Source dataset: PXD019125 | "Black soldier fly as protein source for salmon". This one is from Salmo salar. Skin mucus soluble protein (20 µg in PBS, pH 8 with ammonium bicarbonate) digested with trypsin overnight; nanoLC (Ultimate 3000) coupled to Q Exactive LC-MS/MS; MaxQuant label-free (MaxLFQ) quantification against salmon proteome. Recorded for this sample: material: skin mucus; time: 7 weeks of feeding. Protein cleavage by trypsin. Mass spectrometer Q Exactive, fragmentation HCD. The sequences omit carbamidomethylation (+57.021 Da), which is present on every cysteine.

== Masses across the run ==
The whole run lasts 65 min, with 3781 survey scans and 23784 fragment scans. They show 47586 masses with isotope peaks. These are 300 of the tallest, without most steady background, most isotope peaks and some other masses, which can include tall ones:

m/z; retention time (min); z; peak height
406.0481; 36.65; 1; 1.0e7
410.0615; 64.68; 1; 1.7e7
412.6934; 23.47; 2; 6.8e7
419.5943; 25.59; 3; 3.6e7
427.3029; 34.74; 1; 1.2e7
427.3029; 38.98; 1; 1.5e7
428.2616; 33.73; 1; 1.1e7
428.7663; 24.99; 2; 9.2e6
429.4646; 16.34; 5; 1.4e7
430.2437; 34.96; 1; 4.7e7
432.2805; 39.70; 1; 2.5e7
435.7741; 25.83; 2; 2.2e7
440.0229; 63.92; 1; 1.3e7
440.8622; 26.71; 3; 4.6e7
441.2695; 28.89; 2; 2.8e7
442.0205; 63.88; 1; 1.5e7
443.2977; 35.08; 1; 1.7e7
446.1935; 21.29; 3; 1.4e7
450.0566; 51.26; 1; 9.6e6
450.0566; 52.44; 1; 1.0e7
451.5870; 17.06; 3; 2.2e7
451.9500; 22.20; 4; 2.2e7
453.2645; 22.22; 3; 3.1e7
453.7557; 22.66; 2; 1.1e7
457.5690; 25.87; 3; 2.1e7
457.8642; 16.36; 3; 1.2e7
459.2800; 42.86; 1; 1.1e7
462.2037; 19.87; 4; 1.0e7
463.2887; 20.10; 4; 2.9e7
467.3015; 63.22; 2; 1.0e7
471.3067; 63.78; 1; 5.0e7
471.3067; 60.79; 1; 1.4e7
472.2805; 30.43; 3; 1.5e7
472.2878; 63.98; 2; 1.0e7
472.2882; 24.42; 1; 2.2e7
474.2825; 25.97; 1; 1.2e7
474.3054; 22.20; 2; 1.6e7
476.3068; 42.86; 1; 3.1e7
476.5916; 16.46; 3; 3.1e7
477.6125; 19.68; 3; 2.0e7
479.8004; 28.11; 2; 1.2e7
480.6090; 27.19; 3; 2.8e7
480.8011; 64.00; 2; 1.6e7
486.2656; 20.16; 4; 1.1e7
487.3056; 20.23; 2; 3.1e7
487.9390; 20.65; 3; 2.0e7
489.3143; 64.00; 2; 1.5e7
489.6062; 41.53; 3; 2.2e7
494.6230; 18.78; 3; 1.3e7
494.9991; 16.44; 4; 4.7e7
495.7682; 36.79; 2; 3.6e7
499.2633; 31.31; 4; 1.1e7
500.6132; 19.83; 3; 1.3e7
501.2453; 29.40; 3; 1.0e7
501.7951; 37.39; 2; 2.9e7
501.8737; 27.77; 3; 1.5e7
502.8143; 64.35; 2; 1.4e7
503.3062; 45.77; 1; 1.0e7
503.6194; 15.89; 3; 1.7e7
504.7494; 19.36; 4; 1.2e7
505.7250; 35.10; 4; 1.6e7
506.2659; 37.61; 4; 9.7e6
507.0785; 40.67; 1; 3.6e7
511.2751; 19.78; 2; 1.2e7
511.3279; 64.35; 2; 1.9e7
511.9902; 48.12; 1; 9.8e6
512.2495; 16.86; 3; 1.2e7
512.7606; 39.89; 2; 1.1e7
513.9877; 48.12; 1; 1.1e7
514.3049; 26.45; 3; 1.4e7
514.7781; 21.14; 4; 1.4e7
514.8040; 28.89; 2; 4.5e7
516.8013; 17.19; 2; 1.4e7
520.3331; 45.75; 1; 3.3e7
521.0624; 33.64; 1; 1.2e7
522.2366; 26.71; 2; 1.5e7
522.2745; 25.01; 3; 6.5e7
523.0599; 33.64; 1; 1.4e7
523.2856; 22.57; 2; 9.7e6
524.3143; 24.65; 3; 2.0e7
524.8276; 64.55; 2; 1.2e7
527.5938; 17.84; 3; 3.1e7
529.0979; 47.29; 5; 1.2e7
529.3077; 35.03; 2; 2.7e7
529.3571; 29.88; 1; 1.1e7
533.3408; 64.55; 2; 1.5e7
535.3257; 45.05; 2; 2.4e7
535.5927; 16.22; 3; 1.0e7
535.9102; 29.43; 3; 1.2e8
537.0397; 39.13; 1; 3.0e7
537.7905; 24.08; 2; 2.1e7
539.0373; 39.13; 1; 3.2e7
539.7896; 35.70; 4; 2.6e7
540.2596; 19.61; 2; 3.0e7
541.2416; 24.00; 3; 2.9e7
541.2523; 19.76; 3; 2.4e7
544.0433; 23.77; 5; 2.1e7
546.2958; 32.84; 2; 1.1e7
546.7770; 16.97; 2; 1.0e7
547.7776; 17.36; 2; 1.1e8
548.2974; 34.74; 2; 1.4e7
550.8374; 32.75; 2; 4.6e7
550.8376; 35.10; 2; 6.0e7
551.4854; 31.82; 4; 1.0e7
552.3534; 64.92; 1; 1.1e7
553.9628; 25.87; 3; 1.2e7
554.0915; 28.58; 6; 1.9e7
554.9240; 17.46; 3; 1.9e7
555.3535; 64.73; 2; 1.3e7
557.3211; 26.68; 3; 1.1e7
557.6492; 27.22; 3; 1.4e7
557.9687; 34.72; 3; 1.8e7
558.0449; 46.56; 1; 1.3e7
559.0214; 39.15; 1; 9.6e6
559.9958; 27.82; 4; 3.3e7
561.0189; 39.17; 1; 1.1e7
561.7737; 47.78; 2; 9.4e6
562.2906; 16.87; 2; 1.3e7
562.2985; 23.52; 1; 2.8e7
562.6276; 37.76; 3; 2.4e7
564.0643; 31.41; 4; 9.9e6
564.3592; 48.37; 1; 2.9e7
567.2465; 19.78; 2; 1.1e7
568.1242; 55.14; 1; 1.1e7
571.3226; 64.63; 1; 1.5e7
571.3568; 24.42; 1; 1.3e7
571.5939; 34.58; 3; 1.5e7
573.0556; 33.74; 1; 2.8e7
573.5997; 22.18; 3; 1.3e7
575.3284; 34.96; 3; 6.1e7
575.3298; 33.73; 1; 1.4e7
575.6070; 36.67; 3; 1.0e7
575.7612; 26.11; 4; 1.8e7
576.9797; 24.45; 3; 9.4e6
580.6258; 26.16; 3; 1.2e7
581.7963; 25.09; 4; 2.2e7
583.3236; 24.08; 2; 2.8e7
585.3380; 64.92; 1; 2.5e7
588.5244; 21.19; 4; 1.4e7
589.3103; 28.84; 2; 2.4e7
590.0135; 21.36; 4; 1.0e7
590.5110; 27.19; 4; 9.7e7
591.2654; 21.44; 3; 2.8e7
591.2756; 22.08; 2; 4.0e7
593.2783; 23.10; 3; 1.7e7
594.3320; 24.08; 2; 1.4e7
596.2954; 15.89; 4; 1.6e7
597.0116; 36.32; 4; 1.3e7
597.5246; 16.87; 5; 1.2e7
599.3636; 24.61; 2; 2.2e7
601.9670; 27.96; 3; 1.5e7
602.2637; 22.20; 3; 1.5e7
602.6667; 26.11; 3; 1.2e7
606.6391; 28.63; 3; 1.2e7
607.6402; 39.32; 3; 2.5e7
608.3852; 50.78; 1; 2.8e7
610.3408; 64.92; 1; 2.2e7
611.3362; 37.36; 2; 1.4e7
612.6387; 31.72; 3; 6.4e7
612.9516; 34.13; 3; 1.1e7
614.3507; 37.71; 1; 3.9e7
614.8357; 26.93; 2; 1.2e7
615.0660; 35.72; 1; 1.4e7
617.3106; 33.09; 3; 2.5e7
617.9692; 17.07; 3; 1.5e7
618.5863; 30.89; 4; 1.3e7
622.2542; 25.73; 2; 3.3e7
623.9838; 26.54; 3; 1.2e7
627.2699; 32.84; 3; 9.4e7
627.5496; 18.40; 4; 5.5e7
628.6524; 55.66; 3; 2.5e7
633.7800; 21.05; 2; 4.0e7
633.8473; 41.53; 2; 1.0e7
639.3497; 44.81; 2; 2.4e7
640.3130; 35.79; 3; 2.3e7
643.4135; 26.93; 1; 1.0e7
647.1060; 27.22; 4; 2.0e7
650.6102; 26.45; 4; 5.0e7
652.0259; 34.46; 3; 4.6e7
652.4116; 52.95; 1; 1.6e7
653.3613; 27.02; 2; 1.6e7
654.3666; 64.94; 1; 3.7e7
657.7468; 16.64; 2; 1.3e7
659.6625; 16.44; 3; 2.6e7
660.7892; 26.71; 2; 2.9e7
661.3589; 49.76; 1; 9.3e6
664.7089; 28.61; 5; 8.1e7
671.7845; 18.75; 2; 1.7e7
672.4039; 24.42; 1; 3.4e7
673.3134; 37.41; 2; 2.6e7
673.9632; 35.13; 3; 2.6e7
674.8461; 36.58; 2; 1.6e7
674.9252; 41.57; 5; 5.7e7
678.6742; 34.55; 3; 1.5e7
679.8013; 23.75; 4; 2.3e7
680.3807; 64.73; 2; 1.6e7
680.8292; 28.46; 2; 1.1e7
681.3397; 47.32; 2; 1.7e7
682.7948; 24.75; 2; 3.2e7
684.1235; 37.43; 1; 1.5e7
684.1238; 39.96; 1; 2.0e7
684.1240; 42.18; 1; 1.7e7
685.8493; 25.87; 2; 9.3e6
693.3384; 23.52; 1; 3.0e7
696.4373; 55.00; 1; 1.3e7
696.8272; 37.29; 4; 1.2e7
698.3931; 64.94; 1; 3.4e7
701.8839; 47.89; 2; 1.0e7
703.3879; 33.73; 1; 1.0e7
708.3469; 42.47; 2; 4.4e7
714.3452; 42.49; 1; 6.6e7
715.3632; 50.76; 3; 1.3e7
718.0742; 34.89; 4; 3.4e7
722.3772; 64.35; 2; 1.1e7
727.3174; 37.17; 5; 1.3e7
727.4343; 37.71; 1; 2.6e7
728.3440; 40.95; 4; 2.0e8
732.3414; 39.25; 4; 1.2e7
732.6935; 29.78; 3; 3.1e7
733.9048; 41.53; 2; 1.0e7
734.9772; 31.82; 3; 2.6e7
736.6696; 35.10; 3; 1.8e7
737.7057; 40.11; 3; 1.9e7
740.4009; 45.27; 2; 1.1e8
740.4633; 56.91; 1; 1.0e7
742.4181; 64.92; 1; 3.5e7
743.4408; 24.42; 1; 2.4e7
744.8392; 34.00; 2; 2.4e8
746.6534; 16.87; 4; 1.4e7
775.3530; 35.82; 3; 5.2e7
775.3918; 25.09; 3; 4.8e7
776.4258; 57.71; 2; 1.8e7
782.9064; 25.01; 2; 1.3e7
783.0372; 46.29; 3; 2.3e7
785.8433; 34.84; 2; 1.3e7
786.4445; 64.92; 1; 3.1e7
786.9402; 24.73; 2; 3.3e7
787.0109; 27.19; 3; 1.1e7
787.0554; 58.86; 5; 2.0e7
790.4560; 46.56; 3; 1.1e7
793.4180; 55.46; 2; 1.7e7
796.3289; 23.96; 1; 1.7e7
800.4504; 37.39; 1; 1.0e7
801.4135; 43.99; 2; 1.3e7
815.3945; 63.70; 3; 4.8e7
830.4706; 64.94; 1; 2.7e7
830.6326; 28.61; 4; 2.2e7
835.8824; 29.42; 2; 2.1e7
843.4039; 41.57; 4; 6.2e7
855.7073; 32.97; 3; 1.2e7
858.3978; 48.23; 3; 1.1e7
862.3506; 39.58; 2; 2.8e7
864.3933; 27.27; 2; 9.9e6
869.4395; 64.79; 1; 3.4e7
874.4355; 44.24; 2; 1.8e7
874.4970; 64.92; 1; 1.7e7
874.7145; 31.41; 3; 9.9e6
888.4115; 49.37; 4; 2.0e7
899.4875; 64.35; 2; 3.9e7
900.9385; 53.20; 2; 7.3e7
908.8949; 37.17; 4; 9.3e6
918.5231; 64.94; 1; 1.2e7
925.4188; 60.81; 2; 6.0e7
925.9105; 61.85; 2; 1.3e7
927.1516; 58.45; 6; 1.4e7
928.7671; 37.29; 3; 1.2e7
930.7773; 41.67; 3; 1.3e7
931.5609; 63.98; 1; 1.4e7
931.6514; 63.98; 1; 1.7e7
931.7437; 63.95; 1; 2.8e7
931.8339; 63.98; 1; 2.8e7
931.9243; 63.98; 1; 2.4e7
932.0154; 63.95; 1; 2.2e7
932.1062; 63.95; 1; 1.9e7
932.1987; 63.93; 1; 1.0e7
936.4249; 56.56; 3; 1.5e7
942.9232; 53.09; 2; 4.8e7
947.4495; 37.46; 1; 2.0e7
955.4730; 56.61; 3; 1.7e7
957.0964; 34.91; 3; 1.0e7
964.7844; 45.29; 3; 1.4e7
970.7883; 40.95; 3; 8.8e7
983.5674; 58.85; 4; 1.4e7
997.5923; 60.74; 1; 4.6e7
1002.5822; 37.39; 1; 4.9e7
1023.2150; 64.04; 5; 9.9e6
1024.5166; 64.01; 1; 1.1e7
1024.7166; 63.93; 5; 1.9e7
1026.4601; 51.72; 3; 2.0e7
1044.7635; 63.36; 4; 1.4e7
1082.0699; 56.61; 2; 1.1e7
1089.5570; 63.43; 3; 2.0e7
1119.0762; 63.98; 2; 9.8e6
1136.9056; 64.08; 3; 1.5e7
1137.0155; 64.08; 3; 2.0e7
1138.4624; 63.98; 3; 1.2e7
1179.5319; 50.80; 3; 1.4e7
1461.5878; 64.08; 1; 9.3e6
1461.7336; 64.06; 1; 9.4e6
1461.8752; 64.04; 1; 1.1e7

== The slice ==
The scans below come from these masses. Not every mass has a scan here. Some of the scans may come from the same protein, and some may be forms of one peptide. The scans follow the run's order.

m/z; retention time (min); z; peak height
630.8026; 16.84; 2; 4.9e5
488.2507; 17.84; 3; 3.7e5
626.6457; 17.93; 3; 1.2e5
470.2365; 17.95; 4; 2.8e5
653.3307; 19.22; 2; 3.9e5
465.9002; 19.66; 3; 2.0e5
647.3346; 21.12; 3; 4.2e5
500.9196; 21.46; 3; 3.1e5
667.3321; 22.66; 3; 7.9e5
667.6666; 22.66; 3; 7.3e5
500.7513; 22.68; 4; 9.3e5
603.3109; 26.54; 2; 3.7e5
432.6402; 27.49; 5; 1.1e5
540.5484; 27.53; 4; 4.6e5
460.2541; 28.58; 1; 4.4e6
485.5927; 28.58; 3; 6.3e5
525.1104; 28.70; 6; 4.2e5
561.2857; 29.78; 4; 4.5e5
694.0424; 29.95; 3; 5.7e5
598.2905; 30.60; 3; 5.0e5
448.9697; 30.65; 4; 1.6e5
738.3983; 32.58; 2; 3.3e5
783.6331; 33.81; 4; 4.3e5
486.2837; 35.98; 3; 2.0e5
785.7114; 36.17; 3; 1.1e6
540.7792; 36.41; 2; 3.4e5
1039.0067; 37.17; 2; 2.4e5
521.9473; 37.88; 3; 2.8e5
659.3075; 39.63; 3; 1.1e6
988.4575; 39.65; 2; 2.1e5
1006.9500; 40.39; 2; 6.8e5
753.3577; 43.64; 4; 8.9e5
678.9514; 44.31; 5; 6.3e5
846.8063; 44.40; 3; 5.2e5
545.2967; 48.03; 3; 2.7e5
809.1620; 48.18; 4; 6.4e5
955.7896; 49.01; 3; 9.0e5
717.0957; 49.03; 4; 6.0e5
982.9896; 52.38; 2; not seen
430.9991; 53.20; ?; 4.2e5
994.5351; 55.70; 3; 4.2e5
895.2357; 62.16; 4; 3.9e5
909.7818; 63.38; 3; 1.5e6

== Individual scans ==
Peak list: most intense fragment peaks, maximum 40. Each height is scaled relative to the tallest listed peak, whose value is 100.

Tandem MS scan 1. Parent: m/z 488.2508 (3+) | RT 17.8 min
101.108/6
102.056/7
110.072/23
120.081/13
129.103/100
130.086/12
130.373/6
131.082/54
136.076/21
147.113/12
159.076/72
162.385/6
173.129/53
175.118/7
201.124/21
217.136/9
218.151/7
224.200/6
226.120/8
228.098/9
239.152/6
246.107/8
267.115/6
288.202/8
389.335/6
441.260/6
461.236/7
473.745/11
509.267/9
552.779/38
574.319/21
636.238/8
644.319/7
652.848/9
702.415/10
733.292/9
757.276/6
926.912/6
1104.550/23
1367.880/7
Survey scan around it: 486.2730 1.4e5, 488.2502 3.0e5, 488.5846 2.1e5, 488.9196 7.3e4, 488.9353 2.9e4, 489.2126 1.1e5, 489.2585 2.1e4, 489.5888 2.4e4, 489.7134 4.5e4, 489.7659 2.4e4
Proposed peptide: TGSLSAEDKLENAK - 0.99
Source protein: Plastin-3 (LOC106603334, A0A1S3RKM1)
Labelled peaks: 101.108 -> immonium K; 102.056 -> immonium E; 129.103 -> y1-H2O; 130.086 -> y1-NH3; 131.082 -> a2; 147.113 -> y1; 159.076 -> b2; 201.124 -> y2-NH3; 218.151 -> y2; 228.098 -> b3-H2O; 246.107 -> b3; 461.236 -> y4; 473.745 -> y8++; 509.267 -> y9++; 552.779 -> y10++; 574.319 -> y5; 644.319 -> y12-NH3++; 702.415 -> y6; 1104.550 -> y10

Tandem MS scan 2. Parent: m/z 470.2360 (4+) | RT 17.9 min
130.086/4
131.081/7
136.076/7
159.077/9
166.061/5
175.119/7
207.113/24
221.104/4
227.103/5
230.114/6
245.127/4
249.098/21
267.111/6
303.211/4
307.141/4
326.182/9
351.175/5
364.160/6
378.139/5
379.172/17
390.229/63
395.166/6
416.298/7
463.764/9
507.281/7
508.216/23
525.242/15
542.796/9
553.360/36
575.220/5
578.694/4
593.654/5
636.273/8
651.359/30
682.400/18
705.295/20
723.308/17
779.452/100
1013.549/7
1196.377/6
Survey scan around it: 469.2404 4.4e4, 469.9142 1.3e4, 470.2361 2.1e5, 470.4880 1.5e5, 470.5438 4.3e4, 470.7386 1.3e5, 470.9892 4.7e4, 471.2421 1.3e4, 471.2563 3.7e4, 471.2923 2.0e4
Proposed peptide: (ac)-AQHEQSAASFPEHIRK - 0.99
Source protein: Thymidine phosphorylase (LOC123743819, A0ABM3F599)
Labelled peaks: 130.086 -> y1-NH3; 131.081 -> SA-CO internal; 159.077 -> SA internal; 227.103 -> PE internal; 230.114 -> SAA internal; 245.127 -> FP internal; 303.211 -> y2; 351.175 -> a3; 364.160 -> PEH internal; 379.172 -> b3; 390.229 -> y6++; 395.166 -> QHE internal; 416.298 -> y3; 463.764 -> y7++; 507.281 -> y8++; 508.216 -> b4; 542.796 -> y9++; 553.360 -> y4; 636.273 -> b5; 682.400 -> y5; 705.295 -> b6-H2O; 723.308 -> b6; 779.452 -> y6; 1013.549 -> y8

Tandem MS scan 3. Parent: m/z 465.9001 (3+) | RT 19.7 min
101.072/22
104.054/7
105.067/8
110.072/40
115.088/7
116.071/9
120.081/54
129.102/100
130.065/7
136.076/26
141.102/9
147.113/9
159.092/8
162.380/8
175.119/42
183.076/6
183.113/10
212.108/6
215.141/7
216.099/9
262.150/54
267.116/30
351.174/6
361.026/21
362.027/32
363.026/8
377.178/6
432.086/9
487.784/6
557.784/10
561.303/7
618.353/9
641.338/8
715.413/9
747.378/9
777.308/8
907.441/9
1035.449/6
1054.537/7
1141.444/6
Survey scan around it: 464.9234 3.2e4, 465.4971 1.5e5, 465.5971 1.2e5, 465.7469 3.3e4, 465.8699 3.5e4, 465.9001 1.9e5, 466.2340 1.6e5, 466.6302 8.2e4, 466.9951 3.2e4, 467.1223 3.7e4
Proposed peptide: INNFSSDIKDSR - 0.80
Source protein: Plastin-3 (LOC106603334, A0A1S3RKM1), if the peptide is right
Labelled peaks: 120.081 -> immonium F; 175.119 -> y1; 262.150 -> y2; 377.178 -> y3; 618.353 -> y5; 907.441 -> y8; 1054.537 -> y9

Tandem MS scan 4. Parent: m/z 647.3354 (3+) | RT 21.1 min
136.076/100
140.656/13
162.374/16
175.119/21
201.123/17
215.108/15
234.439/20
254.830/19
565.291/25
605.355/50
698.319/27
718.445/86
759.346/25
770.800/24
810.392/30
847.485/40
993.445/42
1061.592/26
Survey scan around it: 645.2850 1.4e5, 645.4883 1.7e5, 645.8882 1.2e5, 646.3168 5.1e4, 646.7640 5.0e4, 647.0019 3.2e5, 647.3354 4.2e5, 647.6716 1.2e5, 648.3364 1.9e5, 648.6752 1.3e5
Proposed peptide: KLENCNYAVELGKTTAK picked at isotope +1 - 0.90
Source protein: Plastin-3 (LOC106603334, A0A1S3RKM1)
Labelled peaks: 136.076 -> immonium Y; 201.123 -> y2-NH3; 605.355 -> y6; 718.445 -> y7; 759.346 -> b6; 847.485 -> y8; 993.445 -> b8

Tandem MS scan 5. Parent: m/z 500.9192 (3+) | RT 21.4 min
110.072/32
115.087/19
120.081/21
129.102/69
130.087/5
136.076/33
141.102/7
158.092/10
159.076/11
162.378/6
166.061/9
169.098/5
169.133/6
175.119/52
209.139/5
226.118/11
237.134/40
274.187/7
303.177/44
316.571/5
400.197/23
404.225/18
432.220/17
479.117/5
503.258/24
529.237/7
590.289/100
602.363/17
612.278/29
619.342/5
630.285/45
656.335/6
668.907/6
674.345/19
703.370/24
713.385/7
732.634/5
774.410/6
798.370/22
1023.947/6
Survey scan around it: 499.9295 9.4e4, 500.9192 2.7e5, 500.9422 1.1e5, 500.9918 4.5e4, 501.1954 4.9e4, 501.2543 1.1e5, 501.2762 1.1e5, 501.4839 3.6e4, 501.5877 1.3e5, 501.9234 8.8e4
Proposed peptide: VHYETPALSAEQR - 0.99
Source protein: Thymidine phosphorylase (LOC123743819, A0ABM3F599)
Labelled peaks: 110.072 -> immonium H; 136.076 -> immonium Y; 141.102 -> PA-CO internal; 158.092 -> y1-NH3; 159.076 -> SA internal; 169.098 -> PA internal; 175.119 -> y1; 209.139 -> a2; 237.134 -> b2; 303.177 -> y2; 400.197 -> b3; 432.220 -> y3; 503.258 -> y4; 529.237 -> b4; 590.289 -> y5; 612.278 -> b5-H2O; 630.285 -> b5; 703.370 -> y6; 774.410 -> y7; 798.370 -> b7

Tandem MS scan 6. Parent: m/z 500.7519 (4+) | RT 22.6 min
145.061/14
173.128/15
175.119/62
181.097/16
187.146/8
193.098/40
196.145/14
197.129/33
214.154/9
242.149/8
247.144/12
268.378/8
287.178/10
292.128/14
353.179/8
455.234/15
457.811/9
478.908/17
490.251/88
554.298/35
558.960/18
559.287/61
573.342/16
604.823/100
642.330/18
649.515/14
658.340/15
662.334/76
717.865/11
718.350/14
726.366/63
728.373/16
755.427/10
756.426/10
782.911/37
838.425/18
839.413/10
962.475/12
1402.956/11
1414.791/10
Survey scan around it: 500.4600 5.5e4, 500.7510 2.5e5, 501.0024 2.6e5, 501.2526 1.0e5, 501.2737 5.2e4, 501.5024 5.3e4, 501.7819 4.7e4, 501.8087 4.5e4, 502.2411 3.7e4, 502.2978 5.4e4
Proposed peptide: SGYQLQDTKAYGDRIER - 0.99
Source protein: Endoplasmin (LOC106561706, A0A1S3KS25)
Labelled peaks: 145.061 -> b2; 175.119 -> y1; 214.154 -> QL-CO internal; 242.149 -> QL internal; 287.178 -> y4++; 292.128 -> YQ internal; 490.251 -> y8++; 554.298 -> y9++; 573.342 -> y4; 604.823 -> y10++; 662.334 -> y11++; 726.366 -> y12++; 728.373 -> y6-NH3; 782.911 -> y13++; 838.425 -> y14-NH3++; 962.475 -> y8-NH3

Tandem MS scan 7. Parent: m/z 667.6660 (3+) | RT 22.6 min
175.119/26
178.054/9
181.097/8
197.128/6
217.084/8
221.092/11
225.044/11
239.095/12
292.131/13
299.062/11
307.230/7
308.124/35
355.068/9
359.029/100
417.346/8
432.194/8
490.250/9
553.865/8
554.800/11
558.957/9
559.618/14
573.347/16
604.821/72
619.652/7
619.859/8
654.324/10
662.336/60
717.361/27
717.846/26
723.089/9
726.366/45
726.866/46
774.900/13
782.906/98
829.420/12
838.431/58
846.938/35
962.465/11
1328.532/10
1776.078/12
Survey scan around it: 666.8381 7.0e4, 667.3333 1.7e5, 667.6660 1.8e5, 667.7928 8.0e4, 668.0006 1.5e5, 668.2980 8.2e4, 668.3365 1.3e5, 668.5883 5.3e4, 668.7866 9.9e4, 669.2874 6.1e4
Proposed peptide: SGYQLQDTKAYGDRIER picked at isotope +1 - 0.99
Source protein: Endoplasmin (LOC106561706, A0A1S3KS25)
Labelled peaks: 175.119 -> y1; 217.084 -> DT internal; 221.092 -> GY internal; 292.131 -> YQ internal; 308.124 -> b3; 490.250 -> y8++; 573.347 -> y4; 604.821 -> y10++; 662.336 -> y11++; 717.361 -> y12-H2O++; 717.846 -> y12-NH3++; 726.366 -> y12++; 726.866 -> y12++ M+1; 782.906 -> y13++; 838.431 -> y14-NH3++; 846.938 -> y14++; 962.465 -> y8-NH3

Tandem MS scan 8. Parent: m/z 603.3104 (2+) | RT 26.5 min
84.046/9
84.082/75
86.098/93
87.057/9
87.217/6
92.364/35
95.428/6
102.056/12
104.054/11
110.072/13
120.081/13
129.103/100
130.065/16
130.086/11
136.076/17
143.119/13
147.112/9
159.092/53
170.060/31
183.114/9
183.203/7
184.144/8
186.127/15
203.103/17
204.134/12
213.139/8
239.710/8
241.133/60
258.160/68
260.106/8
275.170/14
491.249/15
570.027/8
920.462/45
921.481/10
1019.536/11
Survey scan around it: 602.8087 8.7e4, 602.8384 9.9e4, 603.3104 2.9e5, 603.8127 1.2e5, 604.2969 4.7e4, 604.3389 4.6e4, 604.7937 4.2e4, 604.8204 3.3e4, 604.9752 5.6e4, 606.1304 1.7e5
Proposed peptide: WVNTTLSEAGK - 0.99
Source protein: Plastin-3 (LOC106603334, A0A1S3RKM1)
Labelled peaks: 84.046 -> immonium E-H2O; 84.082 -> immonium K-NH3; 86.098 -> immonium L/I; 87.057 -> immonium N; 102.056 -> immonium E; 129.103 -> y1-H2O; 130.086 -> y1-NH3; 147.112 -> y1; 159.092 -> immonium W; 204.134 -> y2; 258.160 -> a2; 275.170 -> y3; 491.249 -> y5; 920.462 -> y9; 1019.536 -> y10

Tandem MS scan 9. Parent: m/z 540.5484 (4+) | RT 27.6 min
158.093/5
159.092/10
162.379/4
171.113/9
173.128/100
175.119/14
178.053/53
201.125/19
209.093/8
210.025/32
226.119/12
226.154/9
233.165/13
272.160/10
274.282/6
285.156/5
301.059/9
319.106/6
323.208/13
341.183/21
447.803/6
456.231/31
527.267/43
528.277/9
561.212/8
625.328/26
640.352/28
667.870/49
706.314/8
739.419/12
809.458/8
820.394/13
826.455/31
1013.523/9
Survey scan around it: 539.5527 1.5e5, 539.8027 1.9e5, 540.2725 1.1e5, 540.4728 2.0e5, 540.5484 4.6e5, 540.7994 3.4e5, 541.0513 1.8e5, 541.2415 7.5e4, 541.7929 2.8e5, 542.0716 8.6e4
Proposed peptide: SLAVNPKDPPKWSVLAGHSR - 0.90
Source protein: Talin-1 isoform X1 (tln1, A0ABM3CSR7)
Labelled peaks: 158.093 -> y1-NH3; 159.092 -> immonium W; 171.113 -> AV internal; 173.128 -> a2; 175.119 -> y1; 201.125 -> b2; 226.154 -> PK internal; 272.160 -> b3; 285.156 -> AVN internal; 323.208 -> PPK internal; 341.183 -> PKD internal; 456.231 -> y4; 527.267 -> y5; 640.352 -> y6; 667.870 -> y12++; 739.419 -> y7; 826.455 -> y8

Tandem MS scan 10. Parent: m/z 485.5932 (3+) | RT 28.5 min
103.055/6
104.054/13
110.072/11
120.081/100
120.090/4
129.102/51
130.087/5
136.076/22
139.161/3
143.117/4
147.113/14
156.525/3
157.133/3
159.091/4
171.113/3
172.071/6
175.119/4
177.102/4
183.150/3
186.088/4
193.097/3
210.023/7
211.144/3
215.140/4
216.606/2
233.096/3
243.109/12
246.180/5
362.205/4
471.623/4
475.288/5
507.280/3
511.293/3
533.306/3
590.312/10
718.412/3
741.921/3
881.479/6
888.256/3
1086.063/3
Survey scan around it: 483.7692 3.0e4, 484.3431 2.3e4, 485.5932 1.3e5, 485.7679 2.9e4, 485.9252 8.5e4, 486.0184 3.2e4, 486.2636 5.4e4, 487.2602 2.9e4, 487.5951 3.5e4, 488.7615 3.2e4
Proposed peptide: FGNAALYKDLGSAK - 0.98
Source protein: Thymidine phosphorylase (LOC123743819, A0ABM3F599)
Labelled peaks: 120.081 -> immonium F; 129.102 -> y1-H2O; 130.087 -> y1-NH3; 136.076 -> immonium Y; 143.117 -> LG-CO internal; 147.113 -> y1; 171.113 -> LG internal; 172.071 -> GN internal; 177.102 -> a2; 186.088 -> NA internal; 243.109 -> GNA internal; 362.205 -> y4; 475.288 -> y5; 533.306 -> y10++; 590.312 -> y6; 718.412 -> y7; 881.479 -> y8

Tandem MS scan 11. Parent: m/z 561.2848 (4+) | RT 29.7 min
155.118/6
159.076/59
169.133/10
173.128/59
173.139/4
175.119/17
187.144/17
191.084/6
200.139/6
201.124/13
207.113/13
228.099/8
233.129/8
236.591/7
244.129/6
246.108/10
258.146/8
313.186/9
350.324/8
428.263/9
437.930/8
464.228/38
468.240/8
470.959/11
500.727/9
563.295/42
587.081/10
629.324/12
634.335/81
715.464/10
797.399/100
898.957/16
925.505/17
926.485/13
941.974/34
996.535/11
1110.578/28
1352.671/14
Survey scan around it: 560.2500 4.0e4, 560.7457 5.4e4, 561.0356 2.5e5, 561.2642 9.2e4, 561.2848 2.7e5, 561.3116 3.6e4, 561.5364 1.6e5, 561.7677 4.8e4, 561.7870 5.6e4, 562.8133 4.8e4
Proposed peptide: TGSLSAEDKLENAKYAVSMAR picked at isotope +1 - 0.99
Source protein: Plastin-3 (LOC106603334, A0A1S3RKM1)
Labelled peaks: 159.076 -> b2; 173.128 -> SL-CO internal; 175.119 -> y1; 200.139 -> AK internal; 201.124 -> SL internal; 228.099 -> b3-H2O; 244.129 -> DK internal; 246.108 -> b3; 258.146 -> GSL internal; 464.228 -> y4; 563.295 -> y5; 634.335 -> y6; 797.399 -> y7; 925.505 -> y8; 941.974 -> y17++; 996.535 -> y9; 1110.578 -> y10

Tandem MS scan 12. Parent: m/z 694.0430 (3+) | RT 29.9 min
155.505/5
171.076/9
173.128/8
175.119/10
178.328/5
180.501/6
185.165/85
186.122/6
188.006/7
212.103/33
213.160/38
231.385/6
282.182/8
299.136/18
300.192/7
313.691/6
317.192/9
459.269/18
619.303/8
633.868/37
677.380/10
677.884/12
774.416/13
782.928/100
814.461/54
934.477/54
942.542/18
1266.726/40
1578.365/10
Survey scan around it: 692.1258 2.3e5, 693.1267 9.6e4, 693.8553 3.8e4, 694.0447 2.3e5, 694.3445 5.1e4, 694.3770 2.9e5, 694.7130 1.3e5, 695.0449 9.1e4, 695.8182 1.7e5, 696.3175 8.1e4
Proposed peptide: VLSTDPNSPNLKNQLAAAAR - 0.99
Source protein: Talin-1 isoform X1 (tln1, A0ABM3CSR7)
Labelled peaks: 175.119 -> y1; 185.165 -> a2; 212.103 -> PN internal; 213.160 -> b2; 282.182 -> b3-H2O; 299.136 -> PNS internal; 300.192 -> b3; 317.192 -> y3; 459.269 -> y5; 633.868 -> y12++; 677.380 -> y13++; 677.884 -> y13++ M+1; 774.416 -> y15-NH3++; 782.928 -> y15++; 814.461 -> y8; 934.477 -> y18++; 942.542 -> y9; 1266.726 -> y12

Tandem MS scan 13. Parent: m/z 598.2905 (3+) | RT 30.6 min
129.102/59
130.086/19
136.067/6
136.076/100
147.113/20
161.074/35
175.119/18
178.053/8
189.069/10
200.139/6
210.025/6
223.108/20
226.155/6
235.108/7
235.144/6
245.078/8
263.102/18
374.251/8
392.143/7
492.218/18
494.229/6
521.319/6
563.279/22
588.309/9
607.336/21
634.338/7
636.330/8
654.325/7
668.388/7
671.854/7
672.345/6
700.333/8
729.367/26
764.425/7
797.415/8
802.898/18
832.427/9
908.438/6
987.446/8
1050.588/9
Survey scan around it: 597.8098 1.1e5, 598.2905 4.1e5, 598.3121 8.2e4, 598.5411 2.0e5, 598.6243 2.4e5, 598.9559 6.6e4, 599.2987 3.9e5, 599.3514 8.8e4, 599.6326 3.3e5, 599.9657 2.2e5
Proposed peptide: GMFDEYGTKKNDFIK - 0.99
Source protein: Endoplasmin (LOC106561706, A0A1S3KS25)
Labelled peaks: 129.102 -> y1-H2O; 130.086 -> y1-NH3; 136.076 -> immonium Y; 147.113 -> y1; 161.074 -> a2; 189.069 -> b2; 235.108 -> FD-CO internal; 245.078 -> DE internal; 263.102 -> FD internal; 392.143 -> FDE internal; 607.336 -> y10++; 636.330 -> y5; 671.854 -> y11++; 729.367 -> y12++; 764.425 -> y6; 802.898 -> y13++; 1050.588 -> y9

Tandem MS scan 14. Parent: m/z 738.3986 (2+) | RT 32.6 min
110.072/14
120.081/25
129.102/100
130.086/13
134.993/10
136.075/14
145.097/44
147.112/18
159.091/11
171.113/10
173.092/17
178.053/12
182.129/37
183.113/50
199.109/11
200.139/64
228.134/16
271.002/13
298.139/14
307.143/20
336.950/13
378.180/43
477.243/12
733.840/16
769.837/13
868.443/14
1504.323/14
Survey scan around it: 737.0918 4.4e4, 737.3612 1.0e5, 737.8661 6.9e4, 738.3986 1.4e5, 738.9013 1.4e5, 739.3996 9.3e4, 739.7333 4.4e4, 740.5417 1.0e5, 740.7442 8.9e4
Proposed peptide: QVSASTAQLLVACK - 0.90
Source protein: Talin-1 isoform X1 (tln1, A0ABM3CSR7)
Labelled peaks: 129.102 -> y1-H2O; 130.086 -> y1-NH3; 147.112 -> y1; 200.139 -> a2; 228.134 -> b2; 298.139 -> b3-NH3; 307.143 -> y2; 378.180 -> y3; 477.243 -> y4; 868.443 -> b9-H2O

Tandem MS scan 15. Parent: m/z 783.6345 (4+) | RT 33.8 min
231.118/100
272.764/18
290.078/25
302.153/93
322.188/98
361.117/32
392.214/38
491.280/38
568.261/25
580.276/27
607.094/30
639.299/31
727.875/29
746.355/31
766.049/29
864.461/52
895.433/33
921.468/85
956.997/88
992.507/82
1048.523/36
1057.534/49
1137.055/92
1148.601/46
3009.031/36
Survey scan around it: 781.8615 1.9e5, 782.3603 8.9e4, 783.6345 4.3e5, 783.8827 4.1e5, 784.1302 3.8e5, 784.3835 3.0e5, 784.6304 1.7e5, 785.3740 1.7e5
Proposed peptide: MVAAATSNLCEAANSAVQGHASEEKLVSSAK - 0.90
Source protein: Talin-1 isoform X1 (tln1, A0ABM3CSR7)
Labelled peaks: 231.118 -> b2; 290.078 -> CE internal; 302.153 -> b3; 361.117 -> CEA internal; 392.214 -> y4; 491.280 -> y5; 746.355 -> b8; 864.461 -> y17++; 921.468 -> y18++; 956.997 -> y19++; 992.507 -> y20++; 1048.523 -> y21-NH3++; 1137.055 -> y22++; 1148.601 -> y11

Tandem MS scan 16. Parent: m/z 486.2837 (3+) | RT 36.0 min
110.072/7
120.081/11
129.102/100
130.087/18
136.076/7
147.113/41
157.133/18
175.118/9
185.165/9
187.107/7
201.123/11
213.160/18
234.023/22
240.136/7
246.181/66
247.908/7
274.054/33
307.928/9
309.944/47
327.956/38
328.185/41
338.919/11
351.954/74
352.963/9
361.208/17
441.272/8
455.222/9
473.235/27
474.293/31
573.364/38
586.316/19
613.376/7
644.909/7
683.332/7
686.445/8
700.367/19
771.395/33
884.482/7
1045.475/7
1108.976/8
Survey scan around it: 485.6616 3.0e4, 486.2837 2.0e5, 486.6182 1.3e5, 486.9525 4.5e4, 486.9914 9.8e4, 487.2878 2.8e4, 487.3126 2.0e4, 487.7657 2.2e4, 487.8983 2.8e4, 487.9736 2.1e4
Proposed peptide: KGAESLNALVLDVK - 0.99
Source protein: Thymidine phosphorylase (LOC123743819, A0ABM3F599)
Labelled peaks: 120.081 -> b3-H2O++; 129.102 -> y1-H2O; 130.087 -> y1-NH3; 147.113 -> y1; 185.165 -> LV-CO internal; 201.123 -> SL internal; 213.160 -> LV internal; 240.136 -> b3-NH3; 246.181 -> y2; 328.185 -> VLD internal; 361.208 -> y3; 441.272 -> LVLD internal; 455.222 -> b5-H2O; 473.235 -> b5; 474.293 -> y4; 573.364 -> y5; 586.316 -> b6; 683.332 -> b7-NH3; 686.445 -> y6; 700.367 -> b7; 771.395 -> b8; 884.482 -> b9

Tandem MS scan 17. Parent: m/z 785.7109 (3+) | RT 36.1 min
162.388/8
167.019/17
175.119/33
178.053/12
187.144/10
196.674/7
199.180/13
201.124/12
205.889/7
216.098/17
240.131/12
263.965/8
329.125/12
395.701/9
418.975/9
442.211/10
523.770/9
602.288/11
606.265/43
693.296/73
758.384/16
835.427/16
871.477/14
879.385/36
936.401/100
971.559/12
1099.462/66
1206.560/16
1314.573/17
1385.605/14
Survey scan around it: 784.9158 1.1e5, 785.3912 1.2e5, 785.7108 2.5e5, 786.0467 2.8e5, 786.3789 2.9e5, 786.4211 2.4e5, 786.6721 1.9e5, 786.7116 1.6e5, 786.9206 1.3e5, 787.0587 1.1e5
Proposed peptide: LTKSPCALVASQYGWSGNMER - 0.99
Source protein: Endoplasmin (LOC106561706, A0A1S3KS25)
Labelled peaks: 175.119 -> y1; 187.144 -> a2; 216.098 -> SQ internal; 329.125 -> PCA internal; 442.211 -> PCAL internal; 606.265 -> y5; 693.296 -> y6; 758.384 -> b7; 871.477 -> b8; 879.385 -> y7; 936.401 -> y8; 1099.462 -> y9; 1314.573 -> y11; 1385.605 -> y12

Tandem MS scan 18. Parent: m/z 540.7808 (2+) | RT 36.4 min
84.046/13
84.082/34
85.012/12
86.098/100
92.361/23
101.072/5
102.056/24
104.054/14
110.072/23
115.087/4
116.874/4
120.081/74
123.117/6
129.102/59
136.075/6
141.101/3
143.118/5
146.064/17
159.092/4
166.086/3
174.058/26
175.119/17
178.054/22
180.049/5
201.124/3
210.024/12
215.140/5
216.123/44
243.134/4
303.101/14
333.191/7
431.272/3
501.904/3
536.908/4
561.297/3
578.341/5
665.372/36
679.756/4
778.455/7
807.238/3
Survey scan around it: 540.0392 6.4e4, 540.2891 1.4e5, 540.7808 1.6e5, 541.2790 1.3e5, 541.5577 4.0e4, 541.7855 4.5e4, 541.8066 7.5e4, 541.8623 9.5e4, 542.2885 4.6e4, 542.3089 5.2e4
Proposed peptide: (ac)-MEISFAGKR - 0.99
Source protein: L-xylulose reductase (DCXR, B5X5V8)
Labelled peaks: 84.046 -> immonium E-H2O; 84.082 -> immonium K-NH3; 86.098 -> immonium L/I; 102.056 -> immonium E; 104.054 -> immonium M; 120.081 -> immonium F; 146.064 -> a1; 174.058 -> b1; 175.119 -> y1; 201.124 -> IS internal; 215.140 -> EI-CO internal; 243.134 -> EI internal; 303.101 -> b2; 333.191 -> y6++; 431.272 -> y4; 578.341 -> y5; 665.372 -> y6; 778.455 -> y7

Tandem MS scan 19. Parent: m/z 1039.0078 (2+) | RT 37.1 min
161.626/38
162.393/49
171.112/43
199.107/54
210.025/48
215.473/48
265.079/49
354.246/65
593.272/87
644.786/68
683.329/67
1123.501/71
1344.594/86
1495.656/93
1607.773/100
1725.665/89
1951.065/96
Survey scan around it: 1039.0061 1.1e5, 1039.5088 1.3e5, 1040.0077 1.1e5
Proposed peptide: ATVPTIGDQASAMQLSQCAK - 0.60
Source protein: Talin-1 isoform X1 (tln1, A0ABM3CSR7), if the peptide is right
Labelled peaks: 593.272 -> y5; 1123.501 -> y10; 1607.773 -> y15

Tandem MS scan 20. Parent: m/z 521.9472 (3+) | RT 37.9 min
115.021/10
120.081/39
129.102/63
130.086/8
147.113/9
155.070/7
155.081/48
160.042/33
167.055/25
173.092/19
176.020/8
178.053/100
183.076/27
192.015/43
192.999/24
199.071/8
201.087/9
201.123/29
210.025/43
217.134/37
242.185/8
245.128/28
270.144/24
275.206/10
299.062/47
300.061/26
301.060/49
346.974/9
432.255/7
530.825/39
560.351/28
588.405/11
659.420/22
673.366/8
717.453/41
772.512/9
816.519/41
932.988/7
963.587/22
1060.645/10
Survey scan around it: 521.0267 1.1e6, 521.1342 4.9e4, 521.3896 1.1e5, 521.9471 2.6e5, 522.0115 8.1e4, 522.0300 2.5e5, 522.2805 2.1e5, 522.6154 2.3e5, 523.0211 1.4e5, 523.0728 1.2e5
Proposed peptide: EAESSPFVESLLKK - 0.99
Source protein: Endoplasmin (LOC106561706, A0A1S3KS25)
Labelled peaks: 120.081 -> immonium F; 129.102 -> y1-H2O; 130.086 -> y1-NH3; 147.113 -> y1; 173.092 -> a2; 183.076 -> b2-H2O; 201.087 -> b2; 275.206 -> y2; 530.825 -> y9++; 588.405 -> y5; 673.366 -> y12-H2O++; 717.453 -> y6; 816.519 -> y7; 963.587 -> y8; 1060.645 -> y9

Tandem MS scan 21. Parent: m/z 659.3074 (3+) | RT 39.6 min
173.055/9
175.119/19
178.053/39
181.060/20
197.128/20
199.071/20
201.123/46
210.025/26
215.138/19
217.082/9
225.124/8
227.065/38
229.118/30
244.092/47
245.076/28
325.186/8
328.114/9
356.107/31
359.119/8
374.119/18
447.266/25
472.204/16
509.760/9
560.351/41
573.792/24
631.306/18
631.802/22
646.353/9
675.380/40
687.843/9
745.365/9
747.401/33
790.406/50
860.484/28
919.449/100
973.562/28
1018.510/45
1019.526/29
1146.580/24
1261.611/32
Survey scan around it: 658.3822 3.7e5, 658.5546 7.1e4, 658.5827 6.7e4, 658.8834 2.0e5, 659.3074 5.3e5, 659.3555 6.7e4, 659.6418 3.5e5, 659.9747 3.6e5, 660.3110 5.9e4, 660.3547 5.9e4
Proposed peptide: EDELDIDGAVEDDLGKSR - 0.99
Source protein: Endoplasmin (LOC106561706, A0A1S3KS25)
Labelled peaks: 173.055 -> DG internal; 175.119 -> y1; 201.123 -> LD-CO internal; 217.082 -> a2; 227.065 -> b2-H2O; 229.118 -> LD internal; 244.092 -> DGA internal; 245.076 -> b2; 356.107 -> b3-H2O; 374.119 -> b3; 447.266 -> y4; 509.760 -> y9++; 560.351 -> y5; 573.792 -> y11++; 631.306 -> y12++; 675.380 -> y6; 687.843 -> y13++; 745.365 -> y14++; 790.406 -> y7; 919.449 -> y8; 1018.510 -> y9; 1146.580 -> y11; 1261.611 -> y12

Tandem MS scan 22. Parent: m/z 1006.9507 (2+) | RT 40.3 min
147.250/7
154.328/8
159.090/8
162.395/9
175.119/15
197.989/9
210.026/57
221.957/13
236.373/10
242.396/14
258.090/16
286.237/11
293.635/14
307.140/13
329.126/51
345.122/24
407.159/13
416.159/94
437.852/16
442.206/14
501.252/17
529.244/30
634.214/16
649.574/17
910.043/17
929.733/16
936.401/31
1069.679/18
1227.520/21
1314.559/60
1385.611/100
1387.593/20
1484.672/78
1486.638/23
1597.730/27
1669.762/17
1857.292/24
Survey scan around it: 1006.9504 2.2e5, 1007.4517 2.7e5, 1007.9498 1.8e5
Relative to scan 17, this peptide measures about 342.22 Da lighter. Shared peaks include scan 17's y1, y8, y11 and y12. Moved by the same mass: that scan's b7 to 416.159 (b4 here), b8 to 529.244 (b5 here).
Proposed peptide: SPCALVASQYGWSGNMER - 0.90
Source protein: Endoplasmin (LOC106561706, A0A1S3KS25)
Labelled peaks: 159.090 -> immonium W; 175.119 -> y1; 258.090 -> PC internal; 329.126 -> PCA internal; 345.122 -> b3; 416.159 -> b4; 501.252 -> a5; 529.244 -> b5; 936.401 -> y8; 1227.520 -> y10; 1314.559 -> y11; 1385.611 -> y12; 1484.672 -> y13; 1597.730 -> y14

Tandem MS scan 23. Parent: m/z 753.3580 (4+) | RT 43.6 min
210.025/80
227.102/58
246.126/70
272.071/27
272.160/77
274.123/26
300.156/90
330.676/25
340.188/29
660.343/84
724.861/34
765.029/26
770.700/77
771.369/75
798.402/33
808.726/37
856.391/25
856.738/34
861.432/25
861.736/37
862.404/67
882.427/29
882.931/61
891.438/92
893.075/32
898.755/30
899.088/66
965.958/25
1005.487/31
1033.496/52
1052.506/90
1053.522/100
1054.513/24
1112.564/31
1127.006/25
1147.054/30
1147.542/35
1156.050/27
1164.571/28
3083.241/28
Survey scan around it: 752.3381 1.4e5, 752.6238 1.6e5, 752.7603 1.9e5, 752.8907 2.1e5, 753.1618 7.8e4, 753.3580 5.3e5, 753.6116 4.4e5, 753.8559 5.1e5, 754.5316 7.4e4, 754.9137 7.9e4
Proposed peptide: (ac)-SGLQCLGEDNIWFEKPRYDEAERR - 0.90
Source protein: Elongation factor 1-delta isoform X1 (eef1da, A0A1S3M0W7)
Labelled peaks: 246.126 -> CL-CO internal; 272.160 -> a3; 274.123 -> CL internal; 300.156 -> b3; 330.676 -> y5++; 660.343 -> y5; 724.861 -> y11++; 770.700 -> y18+++; 798.402 -> y12++; 861.736 -> y20+++; 882.427 -> y13-H2O++; 882.931 -> y13-NH3++; 891.438 -> y13++; 1053.522 -> y16-H2O++; 1147.054 -> y18-NH3++

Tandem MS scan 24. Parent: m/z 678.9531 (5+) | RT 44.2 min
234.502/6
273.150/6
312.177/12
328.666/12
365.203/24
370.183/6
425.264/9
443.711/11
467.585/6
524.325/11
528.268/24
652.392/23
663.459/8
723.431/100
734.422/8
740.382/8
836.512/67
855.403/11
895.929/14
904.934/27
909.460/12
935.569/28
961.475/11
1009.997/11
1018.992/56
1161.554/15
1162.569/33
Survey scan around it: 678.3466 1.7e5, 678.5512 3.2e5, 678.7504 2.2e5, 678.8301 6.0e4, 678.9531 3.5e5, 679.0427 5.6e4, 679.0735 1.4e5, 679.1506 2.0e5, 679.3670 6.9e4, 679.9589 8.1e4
Proposed peptide: RAHYQTELETQGHGTVLDIDGMVIAQVLHR picked at isotope +3 - 0.99
Source protein: Thymidine phosphorylase (LOC123743819, A0ABM3F599)
Labelled peaks: 312.177 -> y2; 328.666 -> b5++; 365.203 -> b3; 370.183 -> b6-H2O++; 425.264 -> y3; 443.711 -> b7++; 524.325 -> y4; 528.268 -> b4; 652.392 -> y5; 723.431 -> y6; 836.512 -> y7; 855.403 -> b15++; 895.929 -> b16-H2O++; 904.934 -> b16++; 935.569 -> y8; 961.475 -> b17++; 1009.997 -> b18-H2O++; 1018.992 -> b18++; 1161.554 -> b21++

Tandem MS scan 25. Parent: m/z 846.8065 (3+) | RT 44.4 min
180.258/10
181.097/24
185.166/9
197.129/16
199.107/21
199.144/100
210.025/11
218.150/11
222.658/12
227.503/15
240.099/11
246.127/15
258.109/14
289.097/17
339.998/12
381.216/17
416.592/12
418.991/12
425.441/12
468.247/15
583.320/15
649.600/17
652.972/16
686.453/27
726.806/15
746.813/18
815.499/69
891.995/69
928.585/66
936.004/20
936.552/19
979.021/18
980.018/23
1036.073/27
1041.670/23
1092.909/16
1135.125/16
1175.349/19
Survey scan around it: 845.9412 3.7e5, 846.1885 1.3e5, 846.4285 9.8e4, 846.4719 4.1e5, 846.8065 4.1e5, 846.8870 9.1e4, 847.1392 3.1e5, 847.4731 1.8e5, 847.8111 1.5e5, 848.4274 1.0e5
Proposed peptide: VVAPTISSPVCQEQLIEAGKLVAK picked at isotope +1 - 0.90
Source protein: Talin-1 isoform X1 (tln1, A0ABM3CSR7)
Labelled peaks: 181.097 -> PT-H2O internal; 197.129 -> PV internal; 199.107 -> PT internal; 199.144 -> b2; 218.150 -> y2; 240.099 -> QE-H2O internal; 258.109 -> QE internal; 289.097 -> CQ internal; 686.453 -> y7; 815.499 -> y8; 891.995 -> y16++; 928.585 -> y9; 979.021 -> y18++; 1041.670 -> y10

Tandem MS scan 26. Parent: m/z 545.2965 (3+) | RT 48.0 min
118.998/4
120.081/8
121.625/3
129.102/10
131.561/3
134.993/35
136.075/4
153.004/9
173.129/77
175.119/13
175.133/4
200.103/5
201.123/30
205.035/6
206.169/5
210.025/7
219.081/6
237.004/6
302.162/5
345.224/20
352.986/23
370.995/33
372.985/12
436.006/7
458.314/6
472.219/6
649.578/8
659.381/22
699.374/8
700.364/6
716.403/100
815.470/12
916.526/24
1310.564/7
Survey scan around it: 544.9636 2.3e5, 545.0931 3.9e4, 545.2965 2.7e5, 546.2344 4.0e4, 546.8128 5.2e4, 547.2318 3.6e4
Proposed peptide: SLAQSMVTVGNSLGIR picked at isotope +1 - 0.99
Source protein: Thymidine phosphorylase (LOC123743819, A0ABM3F599)
Labelled peaks: 173.129 -> a2; 175.119 -> y1; 200.103 -> AQ internal; 201.123 -> b2; 219.081 -> SM internal; 345.224 -> y3; 659.381 -> y6; 699.374 -> y7-NH3; 716.403 -> y7; 815.470 -> y8; 916.526 -> y9

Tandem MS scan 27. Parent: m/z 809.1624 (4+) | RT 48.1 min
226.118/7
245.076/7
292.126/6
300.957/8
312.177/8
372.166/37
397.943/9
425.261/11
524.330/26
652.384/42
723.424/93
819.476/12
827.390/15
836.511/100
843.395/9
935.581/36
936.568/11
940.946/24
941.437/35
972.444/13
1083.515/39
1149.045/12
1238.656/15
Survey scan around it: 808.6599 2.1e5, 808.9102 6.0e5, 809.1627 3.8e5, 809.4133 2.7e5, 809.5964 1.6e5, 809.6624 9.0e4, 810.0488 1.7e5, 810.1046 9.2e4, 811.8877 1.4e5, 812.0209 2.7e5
Proposed peptide: AHYQTELETQGHGTVLDIDGMVIAQVLHR picked at isotope +2 - 0.90
Source protein: Thymidine phosphorylase (LOC123743819, A0ABM3F599)
Labelled peaks: 312.177 -> y2; 372.166 -> b3; 425.261 -> y3; 524.330 -> y4; 652.384 -> y5; 723.424 -> y6; 819.476 -> y7-NH3; 836.511 -> y7; 843.395 -> b7; 935.581 -> y8; 940.946 -> b17++; 972.444 -> b8; 1083.515 -> b20++; 1149.045 -> b21++; 1238.656 -> y11

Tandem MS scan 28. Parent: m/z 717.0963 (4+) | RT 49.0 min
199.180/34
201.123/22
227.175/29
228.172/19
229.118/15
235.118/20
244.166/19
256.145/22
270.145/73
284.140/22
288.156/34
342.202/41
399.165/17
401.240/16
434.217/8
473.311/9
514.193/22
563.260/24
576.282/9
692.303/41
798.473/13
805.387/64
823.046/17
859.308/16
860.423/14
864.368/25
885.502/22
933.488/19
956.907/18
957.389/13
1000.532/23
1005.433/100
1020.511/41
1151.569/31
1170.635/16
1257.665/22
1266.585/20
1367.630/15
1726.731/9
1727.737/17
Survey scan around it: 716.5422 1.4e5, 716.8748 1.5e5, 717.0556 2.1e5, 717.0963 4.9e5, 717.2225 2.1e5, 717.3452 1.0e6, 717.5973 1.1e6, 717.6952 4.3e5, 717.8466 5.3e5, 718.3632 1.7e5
Proposed peptide: SSILLDVKPWDDETDMSKLEECVR - 0.98
Source protein: Elongation factor 1-delta isoform X1 (eef1da, A0A1S3M0W7)
Labelled peaks: 199.180 -> IL-CO internal; 201.123 -> SI internal; 227.175 -> IL internal; 228.172 -> VK internal; 229.118 -> LD internal; 256.145 -> PW-CO internal; 270.145 -> b3-H2O; 284.140 -> PW internal; 288.156 -> b3; 342.202 -> LLD internal; 399.165 -> PWD internal; 401.240 -> b4; 434.217 -> y3; 514.193 -> PWDD internal; 563.260 -> y4; 576.282 -> y9++; 692.303 -> y5; 805.387 -> y6; 933.488 -> y7; 956.907 -> y15++; 1005.433 -> y16++; 1020.511 -> y8; 1266.585 -> y10; 1367.630 -> y11; 1726.731 -> y14; 1727.737 -> y14 M+1
Probably co-isolated: LADDFSLMSGLDSPLDTKPK, charge 3, m/z 717.36; its peaks: 244.166 -> y2; 473.311 -> y4; 798.473 -> y7; 885.502 -> y8; 1000.532 -> y9; 1170.635 -> y11; 1257.665 -> y12

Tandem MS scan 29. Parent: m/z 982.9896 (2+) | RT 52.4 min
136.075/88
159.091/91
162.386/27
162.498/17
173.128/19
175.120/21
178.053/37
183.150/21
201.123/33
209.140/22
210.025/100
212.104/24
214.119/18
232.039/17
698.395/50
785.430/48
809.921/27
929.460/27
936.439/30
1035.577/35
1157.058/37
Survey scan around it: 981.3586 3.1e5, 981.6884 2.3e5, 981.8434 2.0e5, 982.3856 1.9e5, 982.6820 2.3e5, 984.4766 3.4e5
Proposed peptide: no reliable match

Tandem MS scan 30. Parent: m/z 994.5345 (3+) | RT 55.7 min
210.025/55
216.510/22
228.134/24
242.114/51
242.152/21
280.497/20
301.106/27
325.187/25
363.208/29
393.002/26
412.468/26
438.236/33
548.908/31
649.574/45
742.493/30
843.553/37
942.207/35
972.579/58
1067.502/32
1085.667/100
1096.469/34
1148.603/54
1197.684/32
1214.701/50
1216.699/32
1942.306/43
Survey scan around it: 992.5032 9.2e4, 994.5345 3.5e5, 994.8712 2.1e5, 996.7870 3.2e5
Proposed peptide: GTTITLVMKEEATDYLELETIKNLVR picked at isotope +1 - 0.60
Source protein: Endoplasmin (LOC106561706, A0A1S3KS25), if the peptide is right
Labelled peaks: 242.114 -> b3-H2O; 742.493 -> y6; 843.553 -> y7; 972.579 -> y8; 1085.667 -> y9; 1197.684 -> y10-NH3; 1214.701 -> y10

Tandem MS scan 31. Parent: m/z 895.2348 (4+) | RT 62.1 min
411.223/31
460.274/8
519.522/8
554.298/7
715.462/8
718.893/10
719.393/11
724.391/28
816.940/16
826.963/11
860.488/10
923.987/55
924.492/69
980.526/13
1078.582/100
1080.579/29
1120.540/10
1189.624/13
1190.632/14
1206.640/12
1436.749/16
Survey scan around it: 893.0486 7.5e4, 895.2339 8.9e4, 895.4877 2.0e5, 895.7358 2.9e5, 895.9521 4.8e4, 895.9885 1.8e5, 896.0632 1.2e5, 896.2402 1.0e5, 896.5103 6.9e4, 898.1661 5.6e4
Proposed peptide: ISSFKDKEISTSLPVVDLIDAIQPGSISYDLVK - 0.90
Source protein: Plastin-3 (LOC106603334, A0A1S3RKM1)
Labelled peaks: 411.223 -> PVVD internal; 718.893 -> b13++; 719.393 -> b13++ M+1; 724.391 -> y6; 816.940 -> b15++; 923.987 -> b17++; 924.492 -> y8; 980.526 -> b18++; 1078.582 -> y10; 1189.624 -> y11-NH3; 1190.632 -> y11-NH3 M+1; 1206.640 -> y11; 1436.749 -> b13

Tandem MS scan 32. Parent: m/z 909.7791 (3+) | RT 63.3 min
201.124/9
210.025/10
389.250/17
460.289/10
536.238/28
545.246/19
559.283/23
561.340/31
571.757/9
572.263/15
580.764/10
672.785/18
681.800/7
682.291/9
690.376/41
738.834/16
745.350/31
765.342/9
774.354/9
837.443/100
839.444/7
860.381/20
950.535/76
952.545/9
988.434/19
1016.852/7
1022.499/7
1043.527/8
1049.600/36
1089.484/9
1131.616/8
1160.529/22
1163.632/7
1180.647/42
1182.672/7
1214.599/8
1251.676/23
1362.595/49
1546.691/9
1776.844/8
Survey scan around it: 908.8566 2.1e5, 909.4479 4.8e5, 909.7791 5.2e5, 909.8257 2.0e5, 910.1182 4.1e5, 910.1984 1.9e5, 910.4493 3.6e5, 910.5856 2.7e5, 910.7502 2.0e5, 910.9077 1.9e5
Proposed peptide: RVSTDGEDQTASDLAMVLFETATLR picked at isotope +1 - 0.99
Source protein: Endoplasmin (LOC106561706, A0A1S3KS25)
Labelled peaks: 389.250 -> y3; 460.289 -> y4; 536.238 -> b10-H2O++; 545.246 -> b10++; 559.283 -> b5; 561.340 -> y5; 571.757 -> b11-H2O++; 572.263 -> b11-H2O++ M+1; 580.764 -> b11++; 672.785 -> b13-H2O++; 681.800 -> b13++; 690.376 -> y6; 745.350 -> b7; 765.342 -> b15-NH3++; 837.443 -> y7; 860.381 -> b8; 950.535 -> y8; 988.434 -> b9; 1049.600 -> y9; 1089.484 -> b10; 1160.529 -> b11; 1163.632 -> y10-NH3; 1180.647 -> y10; 1251.676 -> y11; 1362.595 -> b13; 1546.691 -> b15

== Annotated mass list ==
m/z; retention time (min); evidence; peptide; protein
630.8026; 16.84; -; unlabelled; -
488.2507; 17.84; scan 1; TGSLSAEDKLENAK; Plastin-3 (A0A1S3RKM1)
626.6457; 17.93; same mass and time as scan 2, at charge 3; (ac)-AQHEQSAASFPEHIRK; Thymidine phosphorylase (A0ABM3F599)
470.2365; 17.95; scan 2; (ac)-AQHEQSAASFPEHIRK; Thymidine phosphorylase (A0ABM3F599)
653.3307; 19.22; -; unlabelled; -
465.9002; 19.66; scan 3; INNFSSDIKDSR (uncertain); Plastin-3 (A0A1S3RKM1), if the peptide is right
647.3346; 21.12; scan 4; KLENCNYAVELGKTTAK picked at isotope +1; Plastin-3 (A0A1S3RKM1)
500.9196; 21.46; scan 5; VHYETPALSAEQR; Thymidine phosphorylase (A0ABM3F599)
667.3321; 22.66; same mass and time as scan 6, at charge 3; SGYQLQDTKAYGDRIER; Endoplasmin (A0A1S3KS25)
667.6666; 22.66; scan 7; SGYQLQDTKAYGDRIER picked at isotope +1; Endoplasmin (A0A1S3KS25)
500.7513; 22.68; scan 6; SGYQLQDTKAYGDRIER; Endoplasmin (A0A1S3KS25)
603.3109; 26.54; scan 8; WVNTTLSEAGK; Plastin-3 (A0A1S3RKM1)
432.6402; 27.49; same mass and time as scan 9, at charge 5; SLAVNPKDPPKWSVLAGHSR; tln1
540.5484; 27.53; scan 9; SLAVNPKDPPKWSVLAGHSR; tln1
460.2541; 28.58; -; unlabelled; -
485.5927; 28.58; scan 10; FGNAALYKDLGSAK; Thymidine phosphorylase (A0ABM3F599)
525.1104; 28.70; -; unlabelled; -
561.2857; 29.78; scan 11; TGSLSAEDKLENAKYAVSMAR picked at isotope +1; Plastin-3 (A0A1S3RKM1)
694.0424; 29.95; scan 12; VLSTDPNSPNLKNQLAAAAR; tln1
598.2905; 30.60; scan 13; GMFDEYGTKKNDFIK; Endoplasmin (A0A1S3KS25)
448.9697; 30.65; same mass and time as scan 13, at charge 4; GMFDEYGTKKNDFIK; Endoplasmin (A0A1S3KS25)
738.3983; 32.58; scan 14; QVSASTAQLLVACK; tln1
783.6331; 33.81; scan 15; MVAAATSNLCEAANSAVQGHASEEKLVSSAK; tln1
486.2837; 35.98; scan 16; KGAESLNALVLDVK; Thymidine phosphorylase (A0ABM3F599)
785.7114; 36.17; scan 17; LTKSPCALVASQYGWSGNMER; Endoplasmin (A0A1S3KS25)
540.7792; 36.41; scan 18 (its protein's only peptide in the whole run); (ac)-MEISFAGKR; DCXR (rests on one peptide)
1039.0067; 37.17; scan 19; ATVPTIGDQASAMQLSQCAK (uncertain); tln1, if the peptide is right
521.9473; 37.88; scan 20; EAESSPFVESLLKK; Endoplasmin (A0A1S3KS25)
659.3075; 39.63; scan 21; EDELDIDGAVEDDLGKSR; Endoplasmin (A0A1S3KS25)
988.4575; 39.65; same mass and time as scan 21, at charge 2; EDELDIDGAVEDDLGKSR; Endoplasmin (A0A1S3KS25)
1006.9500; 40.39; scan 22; SPCALVASQYGWSGNMER; Endoplasmin (A0A1S3KS25)
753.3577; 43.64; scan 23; (ac)-SGLQCLGEDNIWFEKPRYDEAERR; eef1da
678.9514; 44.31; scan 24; RAHYQTELETQGHGTVLDIDGMVIAQVLHR picked at isotope +3; Thymidine phosphorylase (A0ABM3F599)
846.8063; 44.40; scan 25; VVAPTISSPVCQEQLIEAGKLVAK picked at isotope +1; tln1
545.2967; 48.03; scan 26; SLAQSMVTVGNSLGIR picked at isotope +1; Thymidine phosphorylase (A0ABM3F599)
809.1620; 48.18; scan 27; AHYQTELETQGHGTVLDIDGMVIAQVLHR picked at isotope +2; Thymidine phosphorylase (A0ABM3F599)
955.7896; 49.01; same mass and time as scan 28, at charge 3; SSILLDVKPWDDETDMSKLEECVR; eef1da
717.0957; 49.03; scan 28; SSILLDVKPWDDETDMSKLEECVR; eef1da
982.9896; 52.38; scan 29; unlabelled; -
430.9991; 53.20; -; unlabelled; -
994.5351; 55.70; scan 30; GTTITLVMKEEATDYLELETIKNLVR picked at isotope +1 (uncertain); Endoplasmin (A0A1S3KS25), if the peptide is right
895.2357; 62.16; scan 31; ISSFKDKEISTSLPVVDLIDAIQPGSISYDLVK; Plastin-3 (A0A1S3RKM1)
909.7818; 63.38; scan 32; RVSTDGEDQTASDLAMVLFETATLR picked at isotope +1; Endoplasmin (A0A1S3KS25)

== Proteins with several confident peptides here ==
- Scans 1, 4, 8, 11 and 31: 5 peptides of Plastin-3 (LOC106603334, A0A1S3RKM1). These scans cover residues 452-468, 520-530 and 534-587 of its 623 residues. Scan 3 may belong here too.
- Scans 2, 5, 10, 16, 24, 26 and 27: 7 peptides of Thymidine phosphorylase (LOC123743819, A0ABM3F599). These scans cover residues 56-71, 251-294, 402-431 and 468-480 of its 507 residues.
- Scans 6, 7, 13, 17, 20, 21, 22 and 32: 7 peptides of Endoplasmin (LOC106561706, A0A1S3KS25). These scans cover residues 22-39, 397-411, 549-562, 641-661 and 701-742 of its 799 residues. Scan 30 may belong here too.
- Scans 9, 12, 14, 15 and 25: 5 peptides of Talin-1 isoform X1 (tln1, A0ABM3CSR7). These scans cover residues 744-767, 1342-1361, 1640-1659 and 2420-2464 of its 2564 residues. Scan 19 may belong here too.
- Scans 23 and 28: 2 peptides of Elongation factor 1-delta isoform X1 (eef1da, A0A1S3M0W7). These scans cover residues 2-25 and 169-192 of its 254 residues.